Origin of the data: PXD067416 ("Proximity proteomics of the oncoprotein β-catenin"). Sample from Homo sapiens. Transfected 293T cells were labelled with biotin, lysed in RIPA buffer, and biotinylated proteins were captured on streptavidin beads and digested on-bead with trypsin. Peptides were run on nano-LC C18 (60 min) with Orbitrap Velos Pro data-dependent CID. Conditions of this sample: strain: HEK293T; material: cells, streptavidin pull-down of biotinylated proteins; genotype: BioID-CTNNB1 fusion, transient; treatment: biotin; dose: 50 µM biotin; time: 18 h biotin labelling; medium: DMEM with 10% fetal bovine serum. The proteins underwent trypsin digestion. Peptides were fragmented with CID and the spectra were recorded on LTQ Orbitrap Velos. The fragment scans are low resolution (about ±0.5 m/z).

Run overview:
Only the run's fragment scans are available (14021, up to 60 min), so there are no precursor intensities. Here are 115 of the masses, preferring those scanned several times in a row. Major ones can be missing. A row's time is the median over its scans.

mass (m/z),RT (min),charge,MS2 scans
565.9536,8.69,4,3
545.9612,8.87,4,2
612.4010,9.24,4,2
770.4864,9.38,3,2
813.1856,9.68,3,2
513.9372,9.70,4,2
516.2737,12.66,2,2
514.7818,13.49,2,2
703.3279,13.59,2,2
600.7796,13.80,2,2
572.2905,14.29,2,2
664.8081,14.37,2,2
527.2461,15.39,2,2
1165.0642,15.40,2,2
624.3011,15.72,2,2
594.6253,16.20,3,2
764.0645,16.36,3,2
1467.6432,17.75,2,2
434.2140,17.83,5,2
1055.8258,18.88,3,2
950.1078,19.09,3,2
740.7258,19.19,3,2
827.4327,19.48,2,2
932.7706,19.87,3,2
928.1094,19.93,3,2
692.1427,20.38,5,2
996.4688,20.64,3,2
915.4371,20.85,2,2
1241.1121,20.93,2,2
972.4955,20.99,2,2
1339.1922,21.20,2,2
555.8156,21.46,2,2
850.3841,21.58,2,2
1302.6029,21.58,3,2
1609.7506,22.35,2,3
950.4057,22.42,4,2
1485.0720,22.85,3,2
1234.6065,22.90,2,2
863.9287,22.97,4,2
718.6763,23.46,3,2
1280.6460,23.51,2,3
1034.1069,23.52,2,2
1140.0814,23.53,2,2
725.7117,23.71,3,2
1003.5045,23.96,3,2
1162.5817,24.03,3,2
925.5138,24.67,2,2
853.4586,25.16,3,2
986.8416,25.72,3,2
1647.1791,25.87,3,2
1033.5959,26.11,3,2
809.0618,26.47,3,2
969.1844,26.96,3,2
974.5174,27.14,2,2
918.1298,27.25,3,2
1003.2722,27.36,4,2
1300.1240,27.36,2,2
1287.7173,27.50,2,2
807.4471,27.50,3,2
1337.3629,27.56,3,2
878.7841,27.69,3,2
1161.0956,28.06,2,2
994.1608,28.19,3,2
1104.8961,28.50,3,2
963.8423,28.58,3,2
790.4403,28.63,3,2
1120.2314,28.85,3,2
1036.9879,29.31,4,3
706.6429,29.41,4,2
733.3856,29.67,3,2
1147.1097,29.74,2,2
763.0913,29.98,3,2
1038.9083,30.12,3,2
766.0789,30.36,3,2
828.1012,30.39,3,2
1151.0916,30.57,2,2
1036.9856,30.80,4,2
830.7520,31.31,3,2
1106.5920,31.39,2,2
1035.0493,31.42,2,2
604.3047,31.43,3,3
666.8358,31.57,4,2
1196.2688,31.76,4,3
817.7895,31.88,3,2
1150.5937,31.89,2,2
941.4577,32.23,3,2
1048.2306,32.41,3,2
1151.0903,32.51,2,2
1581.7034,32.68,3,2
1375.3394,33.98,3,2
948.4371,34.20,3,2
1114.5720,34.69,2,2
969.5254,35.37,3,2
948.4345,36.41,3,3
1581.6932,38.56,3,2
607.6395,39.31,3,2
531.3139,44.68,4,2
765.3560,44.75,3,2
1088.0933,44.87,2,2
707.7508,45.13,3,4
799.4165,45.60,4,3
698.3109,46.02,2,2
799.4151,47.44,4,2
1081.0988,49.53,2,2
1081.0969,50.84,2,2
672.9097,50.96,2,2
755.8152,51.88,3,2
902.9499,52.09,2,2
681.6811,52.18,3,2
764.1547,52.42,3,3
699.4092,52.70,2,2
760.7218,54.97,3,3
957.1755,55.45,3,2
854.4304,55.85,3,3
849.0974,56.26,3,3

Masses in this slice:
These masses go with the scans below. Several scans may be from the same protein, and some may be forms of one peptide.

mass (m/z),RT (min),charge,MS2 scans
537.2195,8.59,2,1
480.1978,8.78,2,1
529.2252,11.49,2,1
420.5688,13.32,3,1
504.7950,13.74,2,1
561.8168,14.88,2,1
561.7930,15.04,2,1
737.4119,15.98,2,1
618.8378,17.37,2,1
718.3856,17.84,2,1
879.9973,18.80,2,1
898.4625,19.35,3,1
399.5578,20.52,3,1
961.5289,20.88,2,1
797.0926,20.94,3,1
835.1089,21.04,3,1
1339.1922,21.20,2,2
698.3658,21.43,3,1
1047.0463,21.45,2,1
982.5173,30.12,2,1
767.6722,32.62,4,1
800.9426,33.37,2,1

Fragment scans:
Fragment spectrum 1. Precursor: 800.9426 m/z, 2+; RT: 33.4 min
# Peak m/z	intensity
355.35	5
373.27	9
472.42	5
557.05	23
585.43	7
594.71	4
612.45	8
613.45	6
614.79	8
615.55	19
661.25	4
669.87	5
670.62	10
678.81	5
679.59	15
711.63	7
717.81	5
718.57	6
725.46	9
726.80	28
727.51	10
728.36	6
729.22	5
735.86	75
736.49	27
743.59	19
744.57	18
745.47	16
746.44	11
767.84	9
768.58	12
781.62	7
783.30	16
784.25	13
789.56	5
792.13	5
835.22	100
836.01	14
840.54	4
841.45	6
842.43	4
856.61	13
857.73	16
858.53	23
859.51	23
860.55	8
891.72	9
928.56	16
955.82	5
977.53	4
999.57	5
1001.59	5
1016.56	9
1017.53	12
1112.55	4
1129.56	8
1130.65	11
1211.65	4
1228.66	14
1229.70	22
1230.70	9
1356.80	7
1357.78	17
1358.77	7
Assignments: 355.35 = y3-H2O, 373.27 = y3, 472.42 = y4, 585.43 = y5, 725.46 = y7-H2O, 743.59 = y7, 745.47 = b7, 792.13 = prec-H2O^2+, 840.54 = b8-H2O, 841.45 = b8-NH3, 856.61 = y8, 858.53 = b8, 999.57 = b10-NH3, 1016.56 = b10, 1112.55 = b11-NH3, 1129.56 = b11, 1211.65 = b12-NH3, 1228.66 = b12, 1356.80 = b13
Top hit: QEGMEGLLGTLVQLL
Probability: 90%
Also possible: n/a
Protein: Catenin beta-1 (CTNNB1, P35222)

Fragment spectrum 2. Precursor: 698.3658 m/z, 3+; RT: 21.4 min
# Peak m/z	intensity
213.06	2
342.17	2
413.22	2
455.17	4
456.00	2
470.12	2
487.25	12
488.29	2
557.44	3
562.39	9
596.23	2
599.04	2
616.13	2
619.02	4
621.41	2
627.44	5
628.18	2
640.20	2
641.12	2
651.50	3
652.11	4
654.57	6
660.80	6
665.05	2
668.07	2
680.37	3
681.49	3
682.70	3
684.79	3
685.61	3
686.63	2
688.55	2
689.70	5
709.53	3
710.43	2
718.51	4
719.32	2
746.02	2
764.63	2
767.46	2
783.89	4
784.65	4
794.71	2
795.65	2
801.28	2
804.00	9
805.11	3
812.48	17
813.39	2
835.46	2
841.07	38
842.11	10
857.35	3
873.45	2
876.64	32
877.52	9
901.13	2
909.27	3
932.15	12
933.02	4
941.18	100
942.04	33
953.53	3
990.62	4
Assignments: 213.06 = b2, 342.17 = b3, 413.22 = b4, 487.25 = y4, 488.29 = y4 iso1, 562.39 = y10^2+, 619.02 = y11^2+, 718.51 = y13^2+, 783.89 = y14^2+, 804.00 = b16^2+, 812.48 = y15^2+, 841.07 = y16^2+, 857.35 = b9, 876.64 = y17^2+, 932.15 = y18-H2O^2+, 941.18 = y18^2+, 953.53 = y8, 990.62 = y19^2+
Top hit: IVEAGGMQALGLHLTDPSQR
Probability: 99%
Also possible: n/a
Protein: Catenin beta-1 (CTNNB1, P35222)

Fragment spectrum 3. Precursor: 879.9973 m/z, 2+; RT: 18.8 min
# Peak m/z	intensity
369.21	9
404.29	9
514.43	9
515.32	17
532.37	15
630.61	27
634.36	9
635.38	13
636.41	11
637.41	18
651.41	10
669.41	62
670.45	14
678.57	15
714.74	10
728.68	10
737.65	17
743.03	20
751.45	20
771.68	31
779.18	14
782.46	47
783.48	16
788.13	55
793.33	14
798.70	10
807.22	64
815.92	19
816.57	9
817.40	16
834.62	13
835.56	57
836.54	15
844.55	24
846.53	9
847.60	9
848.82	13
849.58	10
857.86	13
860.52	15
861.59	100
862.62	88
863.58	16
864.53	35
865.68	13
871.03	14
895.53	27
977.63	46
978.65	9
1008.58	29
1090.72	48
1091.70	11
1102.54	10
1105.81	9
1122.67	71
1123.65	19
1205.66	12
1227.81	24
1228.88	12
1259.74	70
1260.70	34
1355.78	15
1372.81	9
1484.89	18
Assignments: 369.21 = b4-H2O, 404.29 = y4, 515.32 = y5-NH3, 532.37 = y5, 630.61 = y11^2+, 637.41 = b6, 651.41 = y6-H2O, 669.41 = y6, 670.45 = y6 iso1, 737.65 = y13^2+, 751.45 = b7, 771.68 = b14^2+, 782.46 = y7, 783.48 = y7 iso1, 788.13 = y14^2+, 807.22 = b15^2+, 844.55 = y15^2+, 846.53 = b8-H2O, 847.60 = b8-NH3, 864.53 = b8, 865.68 = b8 iso1, 871.03 = prec-H2O^2+, 895.53 = y8, 977.63 = b9, 978.65 = b9 iso1, 1008.58 = y9, 1090.72 = b10, 1091.70 = b10 iso1, 1122.67 = y10, 1123.65 = y10 iso1, 1227.81 = b11, 1228.88 = b11 iso1, 1259.74 = y11, 1260.70 = y11 iso1, 1355.78 = b12, 1372.81 = y12, 1484.89 = b13
Top hit: AITTLHNLLLHQEGAK
Probability: 99%
Also possible: n/a
Protein: Catenin beta-1 (CTNNB1, P35222)

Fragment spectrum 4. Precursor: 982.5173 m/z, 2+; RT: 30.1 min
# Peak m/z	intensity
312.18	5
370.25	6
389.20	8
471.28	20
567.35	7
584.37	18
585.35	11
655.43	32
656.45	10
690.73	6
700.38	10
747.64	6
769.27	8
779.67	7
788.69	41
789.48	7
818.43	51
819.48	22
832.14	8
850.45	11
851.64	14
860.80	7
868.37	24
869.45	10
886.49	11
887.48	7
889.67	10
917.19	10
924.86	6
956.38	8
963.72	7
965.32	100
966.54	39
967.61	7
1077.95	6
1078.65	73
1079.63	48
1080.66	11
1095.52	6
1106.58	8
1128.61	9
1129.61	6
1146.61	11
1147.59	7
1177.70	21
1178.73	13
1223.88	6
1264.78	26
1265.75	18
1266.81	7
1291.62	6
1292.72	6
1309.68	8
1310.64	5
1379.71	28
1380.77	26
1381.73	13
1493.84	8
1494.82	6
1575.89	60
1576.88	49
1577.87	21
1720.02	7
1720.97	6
Assignments: 370.25 = y3, 389.20 = b4, 471.28 = y4, 567.35 = b6-H2O, 584.37 = y5, 585.35 = b6, 655.43 = y6, 656.45 = y6 iso1, 700.38 = b7, 769.27 = b8-H2O, 788.69 = y14^2+, 818.43 = y7, 819.48 = y7 iso1, 832.14 = y15^2+, 851.64 = y16-H2O^2+, 868.37 = b9-H2O, 869.45 = b9-H2O iso1, 886.49 = b9, 887.48 = b9 iso1, 917.19 = y17^2+, 1078.65 = y9, 1079.63 = y9 iso1, 1128.61 = b11-H2O, 1146.61 = b11, 1147.59 = b11 iso1, 1177.70 = y10, 1178.73 = y10 iso1, 1264.78 = y11, 1265.75 = y11 iso1, 1291.62 = b12-H2O, 1292.72 = b12-H2O iso1, 1309.68 = b12, 1310.64 = b12 iso1, 1379.71 = y12, 1380.77 = b13, 1381.73 = b13 iso1, 1493.84 = b14, 1494.82 = b14 iso1, 1575.89 = y14, 1576.88 = y14 iso1, 1720.02 = y16, 1720.97 = y16 iso1
Top hit: MLGSPVDSVLFYAITTLH
Probability: 99%
Also possible: n/a
Protein: Catenin beta-1 (CTNNB1, P35222)

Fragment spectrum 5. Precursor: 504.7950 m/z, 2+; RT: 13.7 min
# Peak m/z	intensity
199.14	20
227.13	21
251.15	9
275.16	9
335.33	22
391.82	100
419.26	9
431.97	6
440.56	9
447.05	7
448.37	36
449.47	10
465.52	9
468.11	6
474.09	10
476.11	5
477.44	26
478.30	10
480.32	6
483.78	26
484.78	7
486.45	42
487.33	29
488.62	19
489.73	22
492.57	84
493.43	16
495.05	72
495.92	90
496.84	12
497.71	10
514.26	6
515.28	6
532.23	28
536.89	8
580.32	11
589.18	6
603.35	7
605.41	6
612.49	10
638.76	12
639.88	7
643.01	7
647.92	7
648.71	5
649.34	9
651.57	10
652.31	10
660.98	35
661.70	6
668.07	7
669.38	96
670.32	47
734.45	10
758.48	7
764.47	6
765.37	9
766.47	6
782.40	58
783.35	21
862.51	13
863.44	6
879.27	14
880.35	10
Compared with scan 3, the neutral mass is about 750.40 Da lighter. Recurring here: scan 3's y5, y6 and y7. Moved by the same mass: that scan's b9 to 227.13 (b2 here), b11 to 477.44 (b4 here), b12 to 605.41 (b5 here), b13 to 734.45 (b6 here).
Assignments: 199.14 = a2, 227.13 = b2, 275.16 = y3, 335.33 = y6^2+, 391.82 = y7^2+, 448.37 = y8^2+, 477.44 = b4, 478.30 = b4 iso1, 495.92 = prec-H2O^2+, 514.26 = y5-H2O, 532.23 = y5, 605.41 = b5, 652.31 = y6-NH3, 669.38 = y6, 670.32 = y6 iso1, 734.45 = b6, 764.47 = y7-H2O, 765.37 = y7-NH3, 766.47 = y7-NH3 iso1, 782.40 = y7, 783.35 = y7 iso1, 862.51 = b8, 863.44 = b8 iso1
Top hit: LLLHQEGAK
Probability: 99%
Also possible: n/a
Protein: Catenin beta-1 (CTNNB1, P35222)

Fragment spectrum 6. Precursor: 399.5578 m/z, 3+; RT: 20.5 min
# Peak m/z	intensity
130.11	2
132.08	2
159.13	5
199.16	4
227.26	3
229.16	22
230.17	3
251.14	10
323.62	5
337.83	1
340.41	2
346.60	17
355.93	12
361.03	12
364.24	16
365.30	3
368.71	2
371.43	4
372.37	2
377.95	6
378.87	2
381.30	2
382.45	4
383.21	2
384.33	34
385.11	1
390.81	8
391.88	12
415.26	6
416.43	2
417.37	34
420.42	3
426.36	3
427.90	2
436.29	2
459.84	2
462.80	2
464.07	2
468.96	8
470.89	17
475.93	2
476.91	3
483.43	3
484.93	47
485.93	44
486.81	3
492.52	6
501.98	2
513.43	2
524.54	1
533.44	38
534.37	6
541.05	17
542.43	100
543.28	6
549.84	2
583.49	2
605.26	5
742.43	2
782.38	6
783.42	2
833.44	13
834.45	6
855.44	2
Assignments: 159.13 = immonium W, 199.16 = a2, 227.26 = b2, 229.16 = y2, 355.93 = b9^3+ or y9-H2O^3+, 364.24 = b3, 365.30 = b3 iso1, 391.88 = b7^2+, 415.26 = y3, 416.43 = y3 iso1, 417.37 = y7^2+, 484.93 = b8^2+, 533.44 = b9^2+, 542.43 = y9^2+, 782.38 = b7, 783.42 = b7 iso1, 833.44 = y7, 834.45 = y7 iso1
Top hit: LLHPPSHWPL
Probability: 99%
Also possible: n/a
Protein: Catenin beta-1 (CTNNB1, P35222)

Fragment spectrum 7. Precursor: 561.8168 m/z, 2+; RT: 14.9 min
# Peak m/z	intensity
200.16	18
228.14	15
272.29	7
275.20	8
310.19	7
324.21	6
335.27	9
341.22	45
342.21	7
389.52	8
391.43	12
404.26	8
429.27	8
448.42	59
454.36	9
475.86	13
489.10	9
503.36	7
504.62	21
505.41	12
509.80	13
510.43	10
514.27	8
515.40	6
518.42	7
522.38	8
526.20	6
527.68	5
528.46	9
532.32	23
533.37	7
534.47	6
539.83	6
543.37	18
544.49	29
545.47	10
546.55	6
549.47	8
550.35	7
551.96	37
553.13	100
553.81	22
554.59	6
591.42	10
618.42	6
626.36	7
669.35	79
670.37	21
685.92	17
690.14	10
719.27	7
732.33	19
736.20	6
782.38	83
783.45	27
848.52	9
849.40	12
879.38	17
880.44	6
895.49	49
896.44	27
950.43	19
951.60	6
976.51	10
Compared with scan 5, this peptide measures about 114.04 Da heavier. Shared peaks include scan 5's y3, y5, y6, y6^2+, y7 and y8^2+. Shifted by that mass: that scan's b2 to 341.22 (b3 here), b4 to 591.42 (b5 here), b6 to 848.52 (b7 here), b8 to 976.51 (b9 here).
Assignments: 200.16 = a2 or y2-H2O, 228.14 = b2, 275.20 = y3, 324.21 = b3-NH3, 335.27 = y6^2+, 341.22 = b3, 404.26 = y4, 448.42 = y8^2+, 454.36 = b4, 514.27 = y5-H2O, 532.32 = y5, 533.37 = y5 iso1, 553.13 = prec-H2O^2+, 591.42 = b5, 669.35 = y6, 670.37 = y6 iso1, 782.38 = y7, 783.45 = y7 iso1, 848.52 = b7, 895.49 = y8, 896.44 = y8 iso1, 976.51 = b9
Top hit: NLLLHQEGAK
Probability: 99%
Also possible: n/a
Protein: Catenin beta-1 (CTNNB1, P35222)

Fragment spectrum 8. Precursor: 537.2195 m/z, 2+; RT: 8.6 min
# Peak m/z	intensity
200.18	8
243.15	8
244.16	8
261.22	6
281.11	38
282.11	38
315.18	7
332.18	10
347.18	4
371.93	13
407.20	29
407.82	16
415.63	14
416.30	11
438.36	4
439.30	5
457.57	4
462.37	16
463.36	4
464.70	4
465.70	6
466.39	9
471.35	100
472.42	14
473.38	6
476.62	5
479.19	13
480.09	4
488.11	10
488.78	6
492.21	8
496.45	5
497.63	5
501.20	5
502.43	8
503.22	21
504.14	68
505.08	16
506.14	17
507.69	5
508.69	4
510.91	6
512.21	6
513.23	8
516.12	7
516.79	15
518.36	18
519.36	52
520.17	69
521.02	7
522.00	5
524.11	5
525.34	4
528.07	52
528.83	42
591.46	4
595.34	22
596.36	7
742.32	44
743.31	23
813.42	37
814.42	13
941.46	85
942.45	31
Assignments: 243.15 = y2-H2O, 244.16 = y2-NH3, 261.22 = y2, 315.18 = y3-NH3, 332.18 = y3, 371.93 = b6^2+, 407.20 = b7^2+, 466.39 = b4, 471.35 = b8^2+, 479.19 = y4, 480.09 = y4 iso1, 528.07 = prec-H2O^2+, 595.34 = b5, 596.36 = b5 iso1, 742.32 = b6, 743.31 = b6 iso1, 813.42 = b7, 814.42 = b7 iso1, 941.46 = b8, 942.45 = b8 iso1
Top hit: HQEAEM[Oxidation]AQN
Probability: 98%
Also possible: n/a
Protein: Catenin beta-1 (CTNNB1, P35222)

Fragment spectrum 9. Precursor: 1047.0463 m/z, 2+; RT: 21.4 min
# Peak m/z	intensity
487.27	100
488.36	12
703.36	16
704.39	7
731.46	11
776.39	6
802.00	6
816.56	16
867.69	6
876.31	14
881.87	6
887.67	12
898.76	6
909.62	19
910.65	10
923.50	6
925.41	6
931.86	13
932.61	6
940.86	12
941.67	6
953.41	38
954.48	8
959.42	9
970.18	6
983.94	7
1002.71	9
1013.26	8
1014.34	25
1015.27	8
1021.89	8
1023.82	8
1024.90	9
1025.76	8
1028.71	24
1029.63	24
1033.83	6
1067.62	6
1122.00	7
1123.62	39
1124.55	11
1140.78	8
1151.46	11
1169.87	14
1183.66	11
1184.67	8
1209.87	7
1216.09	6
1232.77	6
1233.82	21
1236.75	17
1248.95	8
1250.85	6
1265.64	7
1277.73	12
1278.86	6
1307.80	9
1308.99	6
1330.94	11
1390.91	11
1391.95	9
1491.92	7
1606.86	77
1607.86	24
Assignments: 487.27 = y4, 488.36 = y4 iso1, 703.36 = y6, 704.39 = y6 iso1, 816.56 = y7, 953.41 = y8, 954.48 = y8 iso1, 1123.62 = y10, 1124.55 = y10 iso1, 1140.78 = b12, 1236.75 = y11, 1277.73 = b13, 1278.86 = b13 iso1, 1307.80 = y12, 1308.99 = y12 iso1, 1390.91 = b14, 1391.95 = b14 iso1, 1491.92 = b15, 1606.86 = b16, 1607.86 = b16 iso1
Top hit: IVEAGGMQALGLHLTDPSQR
Probability: 99%
Also possible: n/a
Protein: Catenin beta-1 (CTNNB1, P35222)

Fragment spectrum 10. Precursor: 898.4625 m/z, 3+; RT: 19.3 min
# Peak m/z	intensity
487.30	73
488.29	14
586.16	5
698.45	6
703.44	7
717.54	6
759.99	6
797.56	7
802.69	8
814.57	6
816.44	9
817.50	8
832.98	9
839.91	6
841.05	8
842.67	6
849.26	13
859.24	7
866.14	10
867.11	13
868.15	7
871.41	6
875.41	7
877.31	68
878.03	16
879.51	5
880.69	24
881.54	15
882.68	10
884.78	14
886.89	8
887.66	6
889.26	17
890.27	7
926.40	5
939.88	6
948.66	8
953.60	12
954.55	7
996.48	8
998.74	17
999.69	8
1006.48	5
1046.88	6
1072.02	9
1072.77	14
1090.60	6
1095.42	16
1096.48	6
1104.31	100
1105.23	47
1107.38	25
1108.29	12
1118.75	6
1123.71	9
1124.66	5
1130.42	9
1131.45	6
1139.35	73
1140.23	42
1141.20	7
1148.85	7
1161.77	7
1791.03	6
Against scan 9, this peptide measures about 600.29 Da heavier. Recurring here: scan 9's y4, y6, y7, y8 and y10.
Assignments: 487.30 = y4, 488.29 = y4 iso1, 698.45 = b7, 703.44 = y6, 759.99 = y22^3+, 797.56 = b8, 802.69 = y23^3+, 814.57 = b17^2+, 816.44 = y7, 849.26 = y16^2+, 884.78 = y17^2+, 926.40 = b9, 953.60 = y8, 954.55 = y8 iso1, 998.74 = y19^2+, 1090.60 = y21^2+, 1095.42 = b22-H2O^2+, 1104.31 = b22^2+, 1123.71 = y10, 1124.66 = y10 iso1, 1130.42 = y22-H2O^2+, 1139.35 = y22^2+
Top hit: SSNKPAIVEAGGM[Oxidation]QALGLHLTDPSQR
Probability: 99%
Also possible: n/a
Protein: Catenin beta-1 (CTNNB1, P35222)

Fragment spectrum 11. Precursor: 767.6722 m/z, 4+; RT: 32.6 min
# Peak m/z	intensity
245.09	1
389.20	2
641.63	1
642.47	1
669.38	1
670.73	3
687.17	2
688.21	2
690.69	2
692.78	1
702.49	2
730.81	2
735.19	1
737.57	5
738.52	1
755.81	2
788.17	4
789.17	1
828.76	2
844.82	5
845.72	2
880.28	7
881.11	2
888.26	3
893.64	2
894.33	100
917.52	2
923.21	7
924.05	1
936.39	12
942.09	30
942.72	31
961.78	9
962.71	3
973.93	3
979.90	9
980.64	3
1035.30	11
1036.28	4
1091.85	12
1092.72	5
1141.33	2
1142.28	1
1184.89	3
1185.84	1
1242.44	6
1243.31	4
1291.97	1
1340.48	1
Compared with scan 3, this peptide measures about 1308.68 Da heavier. Recurring here: scan 3's y13^2+, y14^2+ and y15^2+.
Assignments: 389.20 = b4, 737.57 = y13^2+, 788.17 = y14^2+, 844.82 = y15^2+, 880.28 = y16^2+, 942.09 = y26^3+, 961.78 = y17^2+, 979.90 = y27^3+, 1035.30 = y18^2+, 1091.85 = y19^2+, 1141.33 = y20^2+, 1184.89 = y21^2+, 1242.44 = y22^2+
Top hit: MLGSPVDSVLFYAITTLHNLLLHQEGAK
Probability: 99%
Also possible: n/a
Protein: Catenin beta-1 (CTNNB1, P35222)

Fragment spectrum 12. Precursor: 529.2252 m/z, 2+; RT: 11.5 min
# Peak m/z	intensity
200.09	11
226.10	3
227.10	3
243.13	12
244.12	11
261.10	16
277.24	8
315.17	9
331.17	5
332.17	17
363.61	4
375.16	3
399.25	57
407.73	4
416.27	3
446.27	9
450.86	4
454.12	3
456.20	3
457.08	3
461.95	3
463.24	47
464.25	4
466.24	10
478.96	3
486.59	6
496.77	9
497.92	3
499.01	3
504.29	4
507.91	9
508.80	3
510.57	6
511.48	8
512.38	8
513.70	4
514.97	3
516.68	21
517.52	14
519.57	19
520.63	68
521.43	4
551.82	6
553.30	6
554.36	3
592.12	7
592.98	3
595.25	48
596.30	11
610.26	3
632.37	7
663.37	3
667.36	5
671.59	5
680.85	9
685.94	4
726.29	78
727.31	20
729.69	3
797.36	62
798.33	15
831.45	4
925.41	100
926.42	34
Compared with scan 8, this peptide measures about 15.99 Da lighter. Shared peaks include that scan's b4, b5, y2 and y3. Shifted by that mass, divided by the ion's charge: scan 8's b6 to 726.29, b7 to 797.36, b7^2+ to 399.25, b8 to 925.41, y4 to 463.24.
Assignments: 243.13 = y2-H2O, 261.10 = y2, 315.17 = y3-NH3, 332.17 = y3, 399.25 = b7^2+, 446.27 = y4-NH3, 463.24 = y4, 464.25 = y4 iso1, 466.24 = b4, 520.63 = prec-H2O^2+, 595.25 = b5, 596.30 = b5 iso1, 663.37 = y6, 726.29 = b6, 727.31 = b6 iso1, 797.36 = b7, 798.33 = b7 iso1, 925.41 = b8, 926.42 = b8 iso1
Top hit: HQEAEMAQN
Probability: 99%
Also possible: n/a
Protein: Catenin beta-1 (CTNNB1, P35222)

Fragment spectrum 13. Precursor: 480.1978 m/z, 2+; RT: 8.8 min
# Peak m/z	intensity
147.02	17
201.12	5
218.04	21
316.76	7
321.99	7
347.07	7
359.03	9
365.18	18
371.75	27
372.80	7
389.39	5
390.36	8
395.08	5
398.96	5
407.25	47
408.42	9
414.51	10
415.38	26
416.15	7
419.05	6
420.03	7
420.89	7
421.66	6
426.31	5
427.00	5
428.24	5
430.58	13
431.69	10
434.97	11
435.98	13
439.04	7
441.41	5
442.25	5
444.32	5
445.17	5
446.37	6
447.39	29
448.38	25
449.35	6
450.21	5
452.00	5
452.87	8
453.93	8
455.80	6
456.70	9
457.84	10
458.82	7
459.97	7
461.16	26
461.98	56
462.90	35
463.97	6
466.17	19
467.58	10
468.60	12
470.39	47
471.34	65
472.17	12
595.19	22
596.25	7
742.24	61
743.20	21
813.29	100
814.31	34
Compared with scan 8, the neutral mass is about 114.04 Da lighter. Shared peaks include that scan's b4, b5, b6, b6^2+, b7 and b7^2+. Shifted by that mass: that scan's y2 to 147.02 (y1 here), y3 to 218.04 (y2 here), y4 to 365.18 (y3 here).
Assignments: 147.02 = y1, 201.12 = y2-NH3, 218.04 = y2, 347.07 = y3-H2O, 365.18 = y3, 371.75 = b6^2+, 395.08 = b3, 407.25 = b7^2+, 466.17 = b4, 471.34 = prec-H2O^2+, 595.19 = b5, 596.25 = b5 iso1, 742.24 = b6, 743.20 = b6 iso1, 813.29 = b7, 814.31 = b7 iso1
Top hit: HQEAEM[Oxidation]AQ
Probability: 98%
Also possible: n/a
Protein: Catenin beta-1 (CTNNB1, P35222)

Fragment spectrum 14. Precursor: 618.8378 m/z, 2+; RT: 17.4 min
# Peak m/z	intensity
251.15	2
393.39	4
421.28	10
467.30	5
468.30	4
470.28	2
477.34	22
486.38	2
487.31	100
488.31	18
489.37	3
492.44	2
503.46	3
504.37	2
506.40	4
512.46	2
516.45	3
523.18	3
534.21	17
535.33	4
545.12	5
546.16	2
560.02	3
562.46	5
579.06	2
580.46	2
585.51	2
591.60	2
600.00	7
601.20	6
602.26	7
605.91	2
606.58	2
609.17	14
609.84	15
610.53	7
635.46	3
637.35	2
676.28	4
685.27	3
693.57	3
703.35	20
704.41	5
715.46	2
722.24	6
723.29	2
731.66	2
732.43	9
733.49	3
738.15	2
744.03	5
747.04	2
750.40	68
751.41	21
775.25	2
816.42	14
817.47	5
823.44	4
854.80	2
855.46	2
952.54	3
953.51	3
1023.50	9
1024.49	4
Compared with scan 9, this peptide measures about 856.42 Da lighter. The peaks in common include that scan's y4, y6 and y7. Moved by the same mass: that scan's b13 to 421.28 (b4 here), b15 to 635.46 (b6 here), b16 to 750.40 (b7 here).
Assignments: 421.28 = b4, 470.28 = y4-NH3, 477.34 = y8^2+, 487.31 = y4, 488.31 = y4 iso1, 534.21 = b5 or y9^2+, 602.26 = y5, 609.84 = prec-H2O^2+, 635.46 = b6, 685.27 = y6-H2O, 703.35 = y6, 704.41 = y6 iso1, 732.43 = b7-H2O, 733.49 = b7-H2O iso1, 750.40 = b7, 751.41 = b7 iso1, 816.42 = y7, 817.47 = y7 iso1
Top hit: LGLHLTDPSQR
Probability: 99%
Also possible: n/a
Protein: Catenin beta-1 (CTNNB1, P35222)

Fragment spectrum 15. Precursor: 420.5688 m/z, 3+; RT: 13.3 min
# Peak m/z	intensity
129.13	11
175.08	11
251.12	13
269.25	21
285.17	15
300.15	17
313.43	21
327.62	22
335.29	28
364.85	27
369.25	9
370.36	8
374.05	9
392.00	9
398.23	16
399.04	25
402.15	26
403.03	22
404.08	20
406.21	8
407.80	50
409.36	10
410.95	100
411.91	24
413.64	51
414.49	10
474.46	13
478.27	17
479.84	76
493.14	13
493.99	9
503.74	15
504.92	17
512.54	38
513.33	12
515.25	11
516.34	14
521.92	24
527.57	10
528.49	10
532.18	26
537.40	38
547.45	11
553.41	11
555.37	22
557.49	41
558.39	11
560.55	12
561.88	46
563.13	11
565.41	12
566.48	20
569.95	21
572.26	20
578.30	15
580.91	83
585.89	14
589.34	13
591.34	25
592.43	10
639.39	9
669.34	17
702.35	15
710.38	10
Relative to scan 7, the neutral mass is about 137.07 Da heavier. Recurring here: that scan's y5, y6 and y6^2+. Shifted by that mass: scan 7's b3 to 478.27 (b4 here), b4 to 591.34 (b5 here).
Assignments: 335.29 = y6^2+, 364.85 = b6^2+, 478.27 = b4, 493.14 = b8^2+, 504.92 = y9^2+, 521.92 = b9^2+, 532.18 = y5, 557.49 = b10^2+, 561.88 = y10^2+, 591.34 = b5, 592.43 = b5 iso1, 669.34 = y6
Top hit: HNLLLHQEGAK
Probability: 99%
Also possible: n/a
Protein: Catenin beta-1 (CTNNB1, P35222)

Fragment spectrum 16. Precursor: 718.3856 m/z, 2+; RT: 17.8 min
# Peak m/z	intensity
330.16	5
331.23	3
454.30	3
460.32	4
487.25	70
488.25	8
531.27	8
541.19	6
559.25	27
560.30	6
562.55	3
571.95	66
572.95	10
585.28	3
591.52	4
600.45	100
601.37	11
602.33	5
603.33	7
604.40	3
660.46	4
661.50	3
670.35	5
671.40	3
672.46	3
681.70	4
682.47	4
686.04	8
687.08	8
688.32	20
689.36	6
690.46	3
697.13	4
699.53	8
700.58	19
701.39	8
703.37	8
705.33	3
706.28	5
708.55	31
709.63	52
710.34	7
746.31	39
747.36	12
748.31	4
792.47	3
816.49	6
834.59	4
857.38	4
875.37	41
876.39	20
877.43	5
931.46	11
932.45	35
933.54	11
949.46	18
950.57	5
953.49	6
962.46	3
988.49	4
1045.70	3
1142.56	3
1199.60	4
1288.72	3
Relative to scan 14, this peptide measures about 199.10 Da heavier. Recurring here: scan 14's y4 and y6. Shifted by that mass: scan 14's b6 to 834.59 (b8 here), b7 to 949.46 (b9 here).
Assignments: 487.25 = y4, 488.25 = y4 iso1, 585.28 = y5-NH3, 603.33 = b6-NH3, 604.40 = b6-NH3 iso1, 703.37 = y6, 709.63 = prec-H2O^2+, 834.59 = b8, 931.46 = b9-H2O, 932.45 = b9-NH3, 933.54 = b9-NH3 iso1, 949.46 = b9, 950.57 = b9 iso1, 953.49 = y8
Top hit: QALGLHLTDPSQR
Probability: 99%
Also possible: n/a
Protein: Catenin beta-1 (CTNNB1, P35222)

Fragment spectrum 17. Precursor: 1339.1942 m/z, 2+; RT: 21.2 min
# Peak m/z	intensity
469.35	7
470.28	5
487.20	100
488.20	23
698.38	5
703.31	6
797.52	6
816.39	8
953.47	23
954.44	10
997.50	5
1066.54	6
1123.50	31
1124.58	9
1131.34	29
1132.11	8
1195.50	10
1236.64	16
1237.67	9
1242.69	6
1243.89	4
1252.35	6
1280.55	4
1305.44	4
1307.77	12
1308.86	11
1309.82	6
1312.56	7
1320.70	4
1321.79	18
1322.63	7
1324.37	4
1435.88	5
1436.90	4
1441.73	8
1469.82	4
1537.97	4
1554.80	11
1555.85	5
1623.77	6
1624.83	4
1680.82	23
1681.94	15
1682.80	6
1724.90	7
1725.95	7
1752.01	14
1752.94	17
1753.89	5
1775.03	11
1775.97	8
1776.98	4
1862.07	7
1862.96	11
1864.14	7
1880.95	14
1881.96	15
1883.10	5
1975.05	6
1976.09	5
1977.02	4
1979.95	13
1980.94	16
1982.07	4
Compared with scan 10, this peptide measures about 15.99 Da lighter. Recurring here: scan 10's b7, b8, y4, y6, y7, y8 and y10. Moved by the same mass, divided by the ion's charge: scan 10's y22^2+ to 1131.34.
Assignments: 469.35 = y4-H2O, 487.20 = y4, 488.20 = y4 iso1, 698.38 = b7, 703.31 = y6, 797.52 = b8, 816.39 = y7, 953.47 = y8, 954.44 = y8 iso1, 997.50 = b10, 1066.54 = y9, 1123.50 = y10, 1124.58 = y10 iso1, 1131.34 = y22^2+, 1195.50 = y23^2+, 1236.64 = y11, 1237.67 = y11 iso1, 1242.69 = b13, 1243.89 = b13 iso1, 1307.77 = y12, 1308.86 = y12 iso1, 1435.88 = y13, 1436.90 = y13 iso1, 1441.73 = b15, 1554.80 = b16, 1555.85 = b16 iso1, 1623.77 = y15, 1624.83 = y15 iso1, 1680.82 = y16, 1681.94 = y16 iso1, 1724.90 = b18, 1725.95 = b18 iso1, 1752.01 = y17, 1752.94 = y17 iso1, 1862.07 = b19, 1862.96 = y18-H2O, 1864.14 = y18-H2O iso1, 1880.95 = y18, 1881.96 = y18 iso1, 1975.05 = b20, 1976.09 = b20 iso1, 1979.95 = y19, 1980.94 = y19 iso1
Top hit: SSNKPAIVEAGGMQALGLHLTDPSQR
Probability: 99%
Also possible: n/a
Protein: Catenin beta-1 (CTNNB1, P35222)

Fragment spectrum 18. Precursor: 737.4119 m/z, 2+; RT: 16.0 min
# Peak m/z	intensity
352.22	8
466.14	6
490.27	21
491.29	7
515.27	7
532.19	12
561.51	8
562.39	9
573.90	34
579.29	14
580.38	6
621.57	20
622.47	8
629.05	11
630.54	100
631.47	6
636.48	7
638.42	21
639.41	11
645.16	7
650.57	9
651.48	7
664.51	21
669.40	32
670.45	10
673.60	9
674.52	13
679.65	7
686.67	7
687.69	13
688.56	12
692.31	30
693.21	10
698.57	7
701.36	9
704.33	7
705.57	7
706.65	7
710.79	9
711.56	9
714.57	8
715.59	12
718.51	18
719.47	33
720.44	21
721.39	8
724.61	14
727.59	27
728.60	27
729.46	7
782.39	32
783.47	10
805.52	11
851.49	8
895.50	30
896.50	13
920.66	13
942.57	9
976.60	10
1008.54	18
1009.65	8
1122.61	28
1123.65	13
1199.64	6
Compared with scan 15, the neutral mass is about 214.12 Da heavier. The peaks in common include that scan's y5 and y6. Moved by the same mass: that scan's b4 to 692.31 (b6 here), b5 to 805.52 (b7 here).
Assignments: 352.22 = b3, 466.14 = b4, 515.27 = y5-NH3, 532.19 = y5, 579.29 = b5, 580.38 = b5 iso1, 630.54 = y11^2+, 669.40 = y6, 670.45 = y6 iso1, 692.31 = b6, 693.21 = b6 iso1, 728.60 = prec-H2O^2+, 782.39 = y7, 783.47 = y7 iso1, 805.52 = b7, 895.50 = y8, 896.50 = y8 iso1, 942.57 = b8, 1008.54 = y9, 1009.65 = y9 iso1, 1122.61 = y10, 1123.65 = y10 iso1, 1199.64 = b10
Top hit: TLHNLLLHQEGAK
Probability: 99%
Also possible: n/a
Protein: Catenin beta-1 (CTNNB1, P35222)

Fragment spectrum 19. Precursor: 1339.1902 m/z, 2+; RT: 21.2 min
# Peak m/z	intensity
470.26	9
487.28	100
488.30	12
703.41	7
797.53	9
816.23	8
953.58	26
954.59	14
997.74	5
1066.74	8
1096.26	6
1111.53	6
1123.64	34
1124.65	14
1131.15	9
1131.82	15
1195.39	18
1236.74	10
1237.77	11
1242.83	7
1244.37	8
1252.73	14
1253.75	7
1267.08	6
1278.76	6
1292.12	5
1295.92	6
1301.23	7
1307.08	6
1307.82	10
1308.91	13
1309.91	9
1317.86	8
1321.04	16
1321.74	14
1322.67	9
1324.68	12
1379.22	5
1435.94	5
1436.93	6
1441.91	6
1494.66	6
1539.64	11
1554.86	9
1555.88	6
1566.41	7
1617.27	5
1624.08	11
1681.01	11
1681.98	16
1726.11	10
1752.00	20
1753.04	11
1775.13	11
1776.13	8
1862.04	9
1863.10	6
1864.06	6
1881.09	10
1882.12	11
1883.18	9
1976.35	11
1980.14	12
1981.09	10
Same precursor as scan 17 and at about the same time. The peaks in common include scan 17's y13, y15, y16, y17, y18, y19, y22^2+ and y23^2+.
Assignments: 470.26 = y4-NH3, 487.28 = y4, 488.30 = y4 iso1, 703.41 = y6, 797.53 = b8, 953.58 = y8, 954.59 = y8 iso1, 997.74 = b10, 1066.74 = y9, 1096.26 = b22^2+, 1111.53 = b12, 1123.64 = y10, 1124.65 = y10 iso1, 1131.15 = y22^2+, 1195.39 = y23^2+, 1236.74 = y11, 1242.83 = b13, 1295.92 = y25^2+, 1307.82 = y12, 1435.94 = y13, 1436.93 = y13 iso1, 1441.91 = b15, 1554.86 = b16, 1555.88 = b16 iso1, 1624.08 = y15, 1681.01 = y16, 1752.00 = y17, 1753.04 = y17 iso1, 1862.04 = b19, 1881.09 = y18, 1882.12 = y18 iso1, 1980.14 = y19, 1981.09 = y19 iso1
Top hit: SSNKPAIVEAGGMQALGLHLTDPSQR
Probability: 99%
Also possible: n/a
Protein: Catenin beta-1 (CTNNB1, P35222)

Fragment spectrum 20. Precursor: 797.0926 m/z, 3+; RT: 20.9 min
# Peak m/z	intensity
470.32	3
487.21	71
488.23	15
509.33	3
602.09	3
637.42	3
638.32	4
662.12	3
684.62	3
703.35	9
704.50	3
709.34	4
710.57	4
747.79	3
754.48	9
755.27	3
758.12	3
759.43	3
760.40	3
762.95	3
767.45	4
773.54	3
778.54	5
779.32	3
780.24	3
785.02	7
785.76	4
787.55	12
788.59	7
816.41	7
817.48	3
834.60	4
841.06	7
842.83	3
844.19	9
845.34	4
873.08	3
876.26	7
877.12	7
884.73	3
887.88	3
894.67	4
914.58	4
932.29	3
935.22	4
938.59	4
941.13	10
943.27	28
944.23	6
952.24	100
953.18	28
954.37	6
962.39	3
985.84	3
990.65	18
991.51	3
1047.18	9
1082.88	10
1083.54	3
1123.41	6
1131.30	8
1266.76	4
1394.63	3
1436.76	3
Against scan 19, the neutral mass is about 288.11 Da lighter. Shared peaks include that scan's y4, y6, y10 and y22^2+. Moved by the same mass, divided by the ion's charge: that scan's b8 to 509.33 (b5 here), b10 to 709.34 (b7 here), b16 to 1266.76 (b13 here), b22^2+ to 952.24 (b19^2+ here).
Assignments: 487.21 = y4, 488.23 = y4 iso1, 509.33 = b5, 602.09 = y5, 638.32 = b6, 703.35 = y6, 704.50 = y6 iso1, 709.34 = b7, 754.48 = y22^3+, 787.55 = b16^2+, 816.41 = y7, 817.48 = y7 iso1, 841.06 = y16^2+, 844.19 = b17^2+, 894.67 = b18^2+, 941.13 = y18^2+, 952.24 = b19^2+, 990.65 = y19^2+, 1047.18 = y20^2+, 1082.88 = y21^2+, 1123.41 = y10, 1131.30 = y22^2+, 1266.76 = b13, 1436.76 = b15
Top hit: KPAIVEAGGMQALGLHLTDPSQR
Probability: 99%
Also possible: n/a
Protein: Catenin beta-1 (CTNNB1, P35222)

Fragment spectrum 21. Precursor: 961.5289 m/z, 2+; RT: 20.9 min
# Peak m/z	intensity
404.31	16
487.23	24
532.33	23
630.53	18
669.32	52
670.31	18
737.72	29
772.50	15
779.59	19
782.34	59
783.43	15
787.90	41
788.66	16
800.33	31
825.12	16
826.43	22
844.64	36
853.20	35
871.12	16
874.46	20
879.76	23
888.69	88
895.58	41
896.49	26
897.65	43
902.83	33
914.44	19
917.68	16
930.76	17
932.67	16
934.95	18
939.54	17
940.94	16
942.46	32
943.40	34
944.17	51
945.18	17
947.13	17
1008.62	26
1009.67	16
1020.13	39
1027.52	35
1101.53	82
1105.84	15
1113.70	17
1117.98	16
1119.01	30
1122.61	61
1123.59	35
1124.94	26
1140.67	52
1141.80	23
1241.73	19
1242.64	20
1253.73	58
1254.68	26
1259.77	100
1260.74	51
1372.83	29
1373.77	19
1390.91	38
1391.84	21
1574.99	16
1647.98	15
Compared with scan 3, this peptide measures about 163.06 Da heavier. Shared peaks include that scan's y9, y10, y11, y11^2+, y12, y13^2+, y14^2+ and y15^2+. Moved by the same mass: scan 3's b6 to 800.33 (b7 here), b7 to 914.44 (b8 here), b8 to 1027.52 (b9 here), b9 to 1140.67 (b10 here), b10 to 1253.73 (b11 here).
Assignments: 404.31 = y4, 532.33 = y5 or b5-H2O, 630.53 = y11^2+, 669.32 = y6, 670.31 = y6 iso1, 737.72 = y13^2+, 772.50 = a7, 782.34 = y7, 783.43 = y7 iso1, 787.90 = y14^2+, 800.33 = b7, 844.64 = y15^2+, 853.20 = b15^2+, 888.69 = b16^2+, 895.58 = y8, 914.44 = b8, 1008.62 = y9, 1009.67 = y9 iso1, 1027.52 = b9, 1122.61 = y10, 1123.59 = y10 iso1, 1140.67 = b10, 1141.80 = b10 iso1, 1241.73 = y11-H2O, 1242.64 = y11-NH3, 1253.73 = b11, 1254.68 = b11 iso1, 1259.77 = y11, 1260.74 = y11 iso1, 1372.83 = y12, 1390.91 = b12, 1391.84 = b12 iso1, 1574.99 = y14, 1647.98 = b14
Top hit: YAITTLHNLLLHQEGAK
Probability: 99%
Also possible: n/a
Protein: Catenin beta-1 (CTNNB1, P35222)

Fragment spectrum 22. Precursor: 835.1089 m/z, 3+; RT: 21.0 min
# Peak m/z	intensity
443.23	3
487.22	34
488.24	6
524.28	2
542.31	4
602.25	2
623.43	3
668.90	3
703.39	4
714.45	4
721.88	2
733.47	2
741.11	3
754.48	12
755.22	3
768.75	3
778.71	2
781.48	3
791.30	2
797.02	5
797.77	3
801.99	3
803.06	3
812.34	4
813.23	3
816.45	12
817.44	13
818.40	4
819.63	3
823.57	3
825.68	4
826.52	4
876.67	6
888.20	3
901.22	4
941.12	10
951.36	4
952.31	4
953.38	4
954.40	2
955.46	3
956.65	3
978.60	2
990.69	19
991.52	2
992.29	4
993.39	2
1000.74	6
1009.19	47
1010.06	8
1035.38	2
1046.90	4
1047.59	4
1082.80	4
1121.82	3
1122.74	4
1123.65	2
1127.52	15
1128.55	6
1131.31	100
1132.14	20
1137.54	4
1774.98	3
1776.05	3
Compared with scan 20, this peptide measures about 114.05 Da heavier. Shared peaks include that scan's y5, y6, y7, y18^2+, y19^2+, y21^2+, y22^2+ and y22^3+. Moved by the same mass, divided by the ion's charge: that scan's b5 to 623.43 (b6 here), b7 to 823.57 (b8 here), b17^2+ to 901.22 (b18^2+ here), b19^2+ to 1009.19 (b20^2+ here).
Assignments: 487.22 = y4, 488.24 = y4 iso1, 524.28 = b5, 602.25 = y5, 623.43 = b6, 703.39 = y6, 754.48 = y22^3+, 812.34 = y15^2+, 816.45 = y7, 823.57 = b8, 876.67 = y17^2+, 901.22 = b18^2+, 941.12 = y18^2+, 990.69 = y19^2+, 1009.19 = b20^2+, 1082.80 = y21^2+, 1131.31 = y22^2+
Top hit: NKPAIVEAGGMQALGLHLTDPSQR
Probability: 99%
Also possible: n/a
Protein: Catenin beta-1 (CTNNB1, P35222)

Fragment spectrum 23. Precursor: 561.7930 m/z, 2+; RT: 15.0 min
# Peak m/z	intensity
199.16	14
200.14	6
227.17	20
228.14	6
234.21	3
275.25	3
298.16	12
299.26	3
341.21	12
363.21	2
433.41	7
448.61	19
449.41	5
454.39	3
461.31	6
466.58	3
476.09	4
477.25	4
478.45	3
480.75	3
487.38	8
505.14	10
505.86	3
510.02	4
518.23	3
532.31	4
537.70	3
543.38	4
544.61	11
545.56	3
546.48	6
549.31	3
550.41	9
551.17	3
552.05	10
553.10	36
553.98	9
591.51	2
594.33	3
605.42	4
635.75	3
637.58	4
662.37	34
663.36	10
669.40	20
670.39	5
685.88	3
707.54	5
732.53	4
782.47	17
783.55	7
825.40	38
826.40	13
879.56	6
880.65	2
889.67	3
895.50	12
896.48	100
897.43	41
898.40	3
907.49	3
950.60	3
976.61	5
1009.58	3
Assignments: 199.16 = a2, 227.17 = b2, 234.21 = y2, 298.16 = b3, 363.21 = y3, 448.61 = y8^2+, 461.31 = b4, 505.14 = y9^2+, 518.23 = b5, 553.10 = prec-H2O^2+, 605.42 = y5, 662.37 = y6, 663.36 = y6 iso1, 825.40 = y7, 826.40 = y7 iso1, 896.48 = y8, 897.43 = y8 iso1, 976.61 = b9, 1009.58 = y9
Top hit: ILAYGNQESK
Probability: 75%
Also possible: LLAYGNQESK, 25%
The I/L forms fit the peaks equally well.
Protein: Catenin beta-1 (CTNNB1, P35222) (or a close relative)

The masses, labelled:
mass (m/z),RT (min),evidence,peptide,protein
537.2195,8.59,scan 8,HQEAEM[Oxidation]AQN,CTNNB1
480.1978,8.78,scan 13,HQEAEM[Oxidation]AQ,CTNNB1
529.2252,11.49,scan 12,HQEAEMAQN,CTNNB1
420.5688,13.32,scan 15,HNLLLHQEGAK,CTNNB1
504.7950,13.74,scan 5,LLLHQEGAK,CTNNB1
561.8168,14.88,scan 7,NLLLHQEGAK,CTNNB1
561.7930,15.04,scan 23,ILAYGNQESK (I or L uncertain),CTNNB1 (or a close relative)
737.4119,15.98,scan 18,TLHNLLLHQEGAK,CTNNB1
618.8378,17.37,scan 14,LGLHLTDPSQR,CTNNB1
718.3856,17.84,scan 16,QALGLHLTDPSQR,CTNNB1
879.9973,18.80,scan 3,AITTLHNLLLHQEGAK,CTNNB1
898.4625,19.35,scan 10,SSNKPAIVEAGGM[Oxidation]QALGLHLTDPSQR,CTNNB1
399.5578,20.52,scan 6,LLHPPSHWPL,CTNNB1
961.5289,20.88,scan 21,YAITTLHNLLLHQEGAK,CTNNB1
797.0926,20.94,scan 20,KPAIVEAGGMQALGLHLTDPSQR,CTNNB1
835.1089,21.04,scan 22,NKPAIVEAGGMQALGLHLTDPSQR,CTNNB1
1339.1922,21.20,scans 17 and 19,SSNKPAIVEAGGMQALGLHLTDPSQR,CTNNB1
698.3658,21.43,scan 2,IVEAGGMQALGLHLTDPSQR,CTNNB1
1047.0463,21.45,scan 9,IVEAGGMQALGLHLTDPSQR,CTNNB1
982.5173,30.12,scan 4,MLGSPVDSVLFYAITTLH,CTNNB1
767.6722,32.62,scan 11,MLGSPVDSVLFYAITTLHNLLLHQEGAK,CTNNB1
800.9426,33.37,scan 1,QEGMEGLLGTLVQLL,CTNNB1

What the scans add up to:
- Scans 1, 2, 3, 4, 5, 6, 7, 8, 9, 10, 11, 12, 13, 14, 15, 16, 17, 18, 19, 20, 21, 22 and 23: 19 peptides of Catenin beta-1 (CTNNB1, P35222). These scans cover residues 243-270, 303-312, 351-376, 395-409, 475-483 and 497-506 of its 781 residues. 1 of the peptides could also come from a close relative.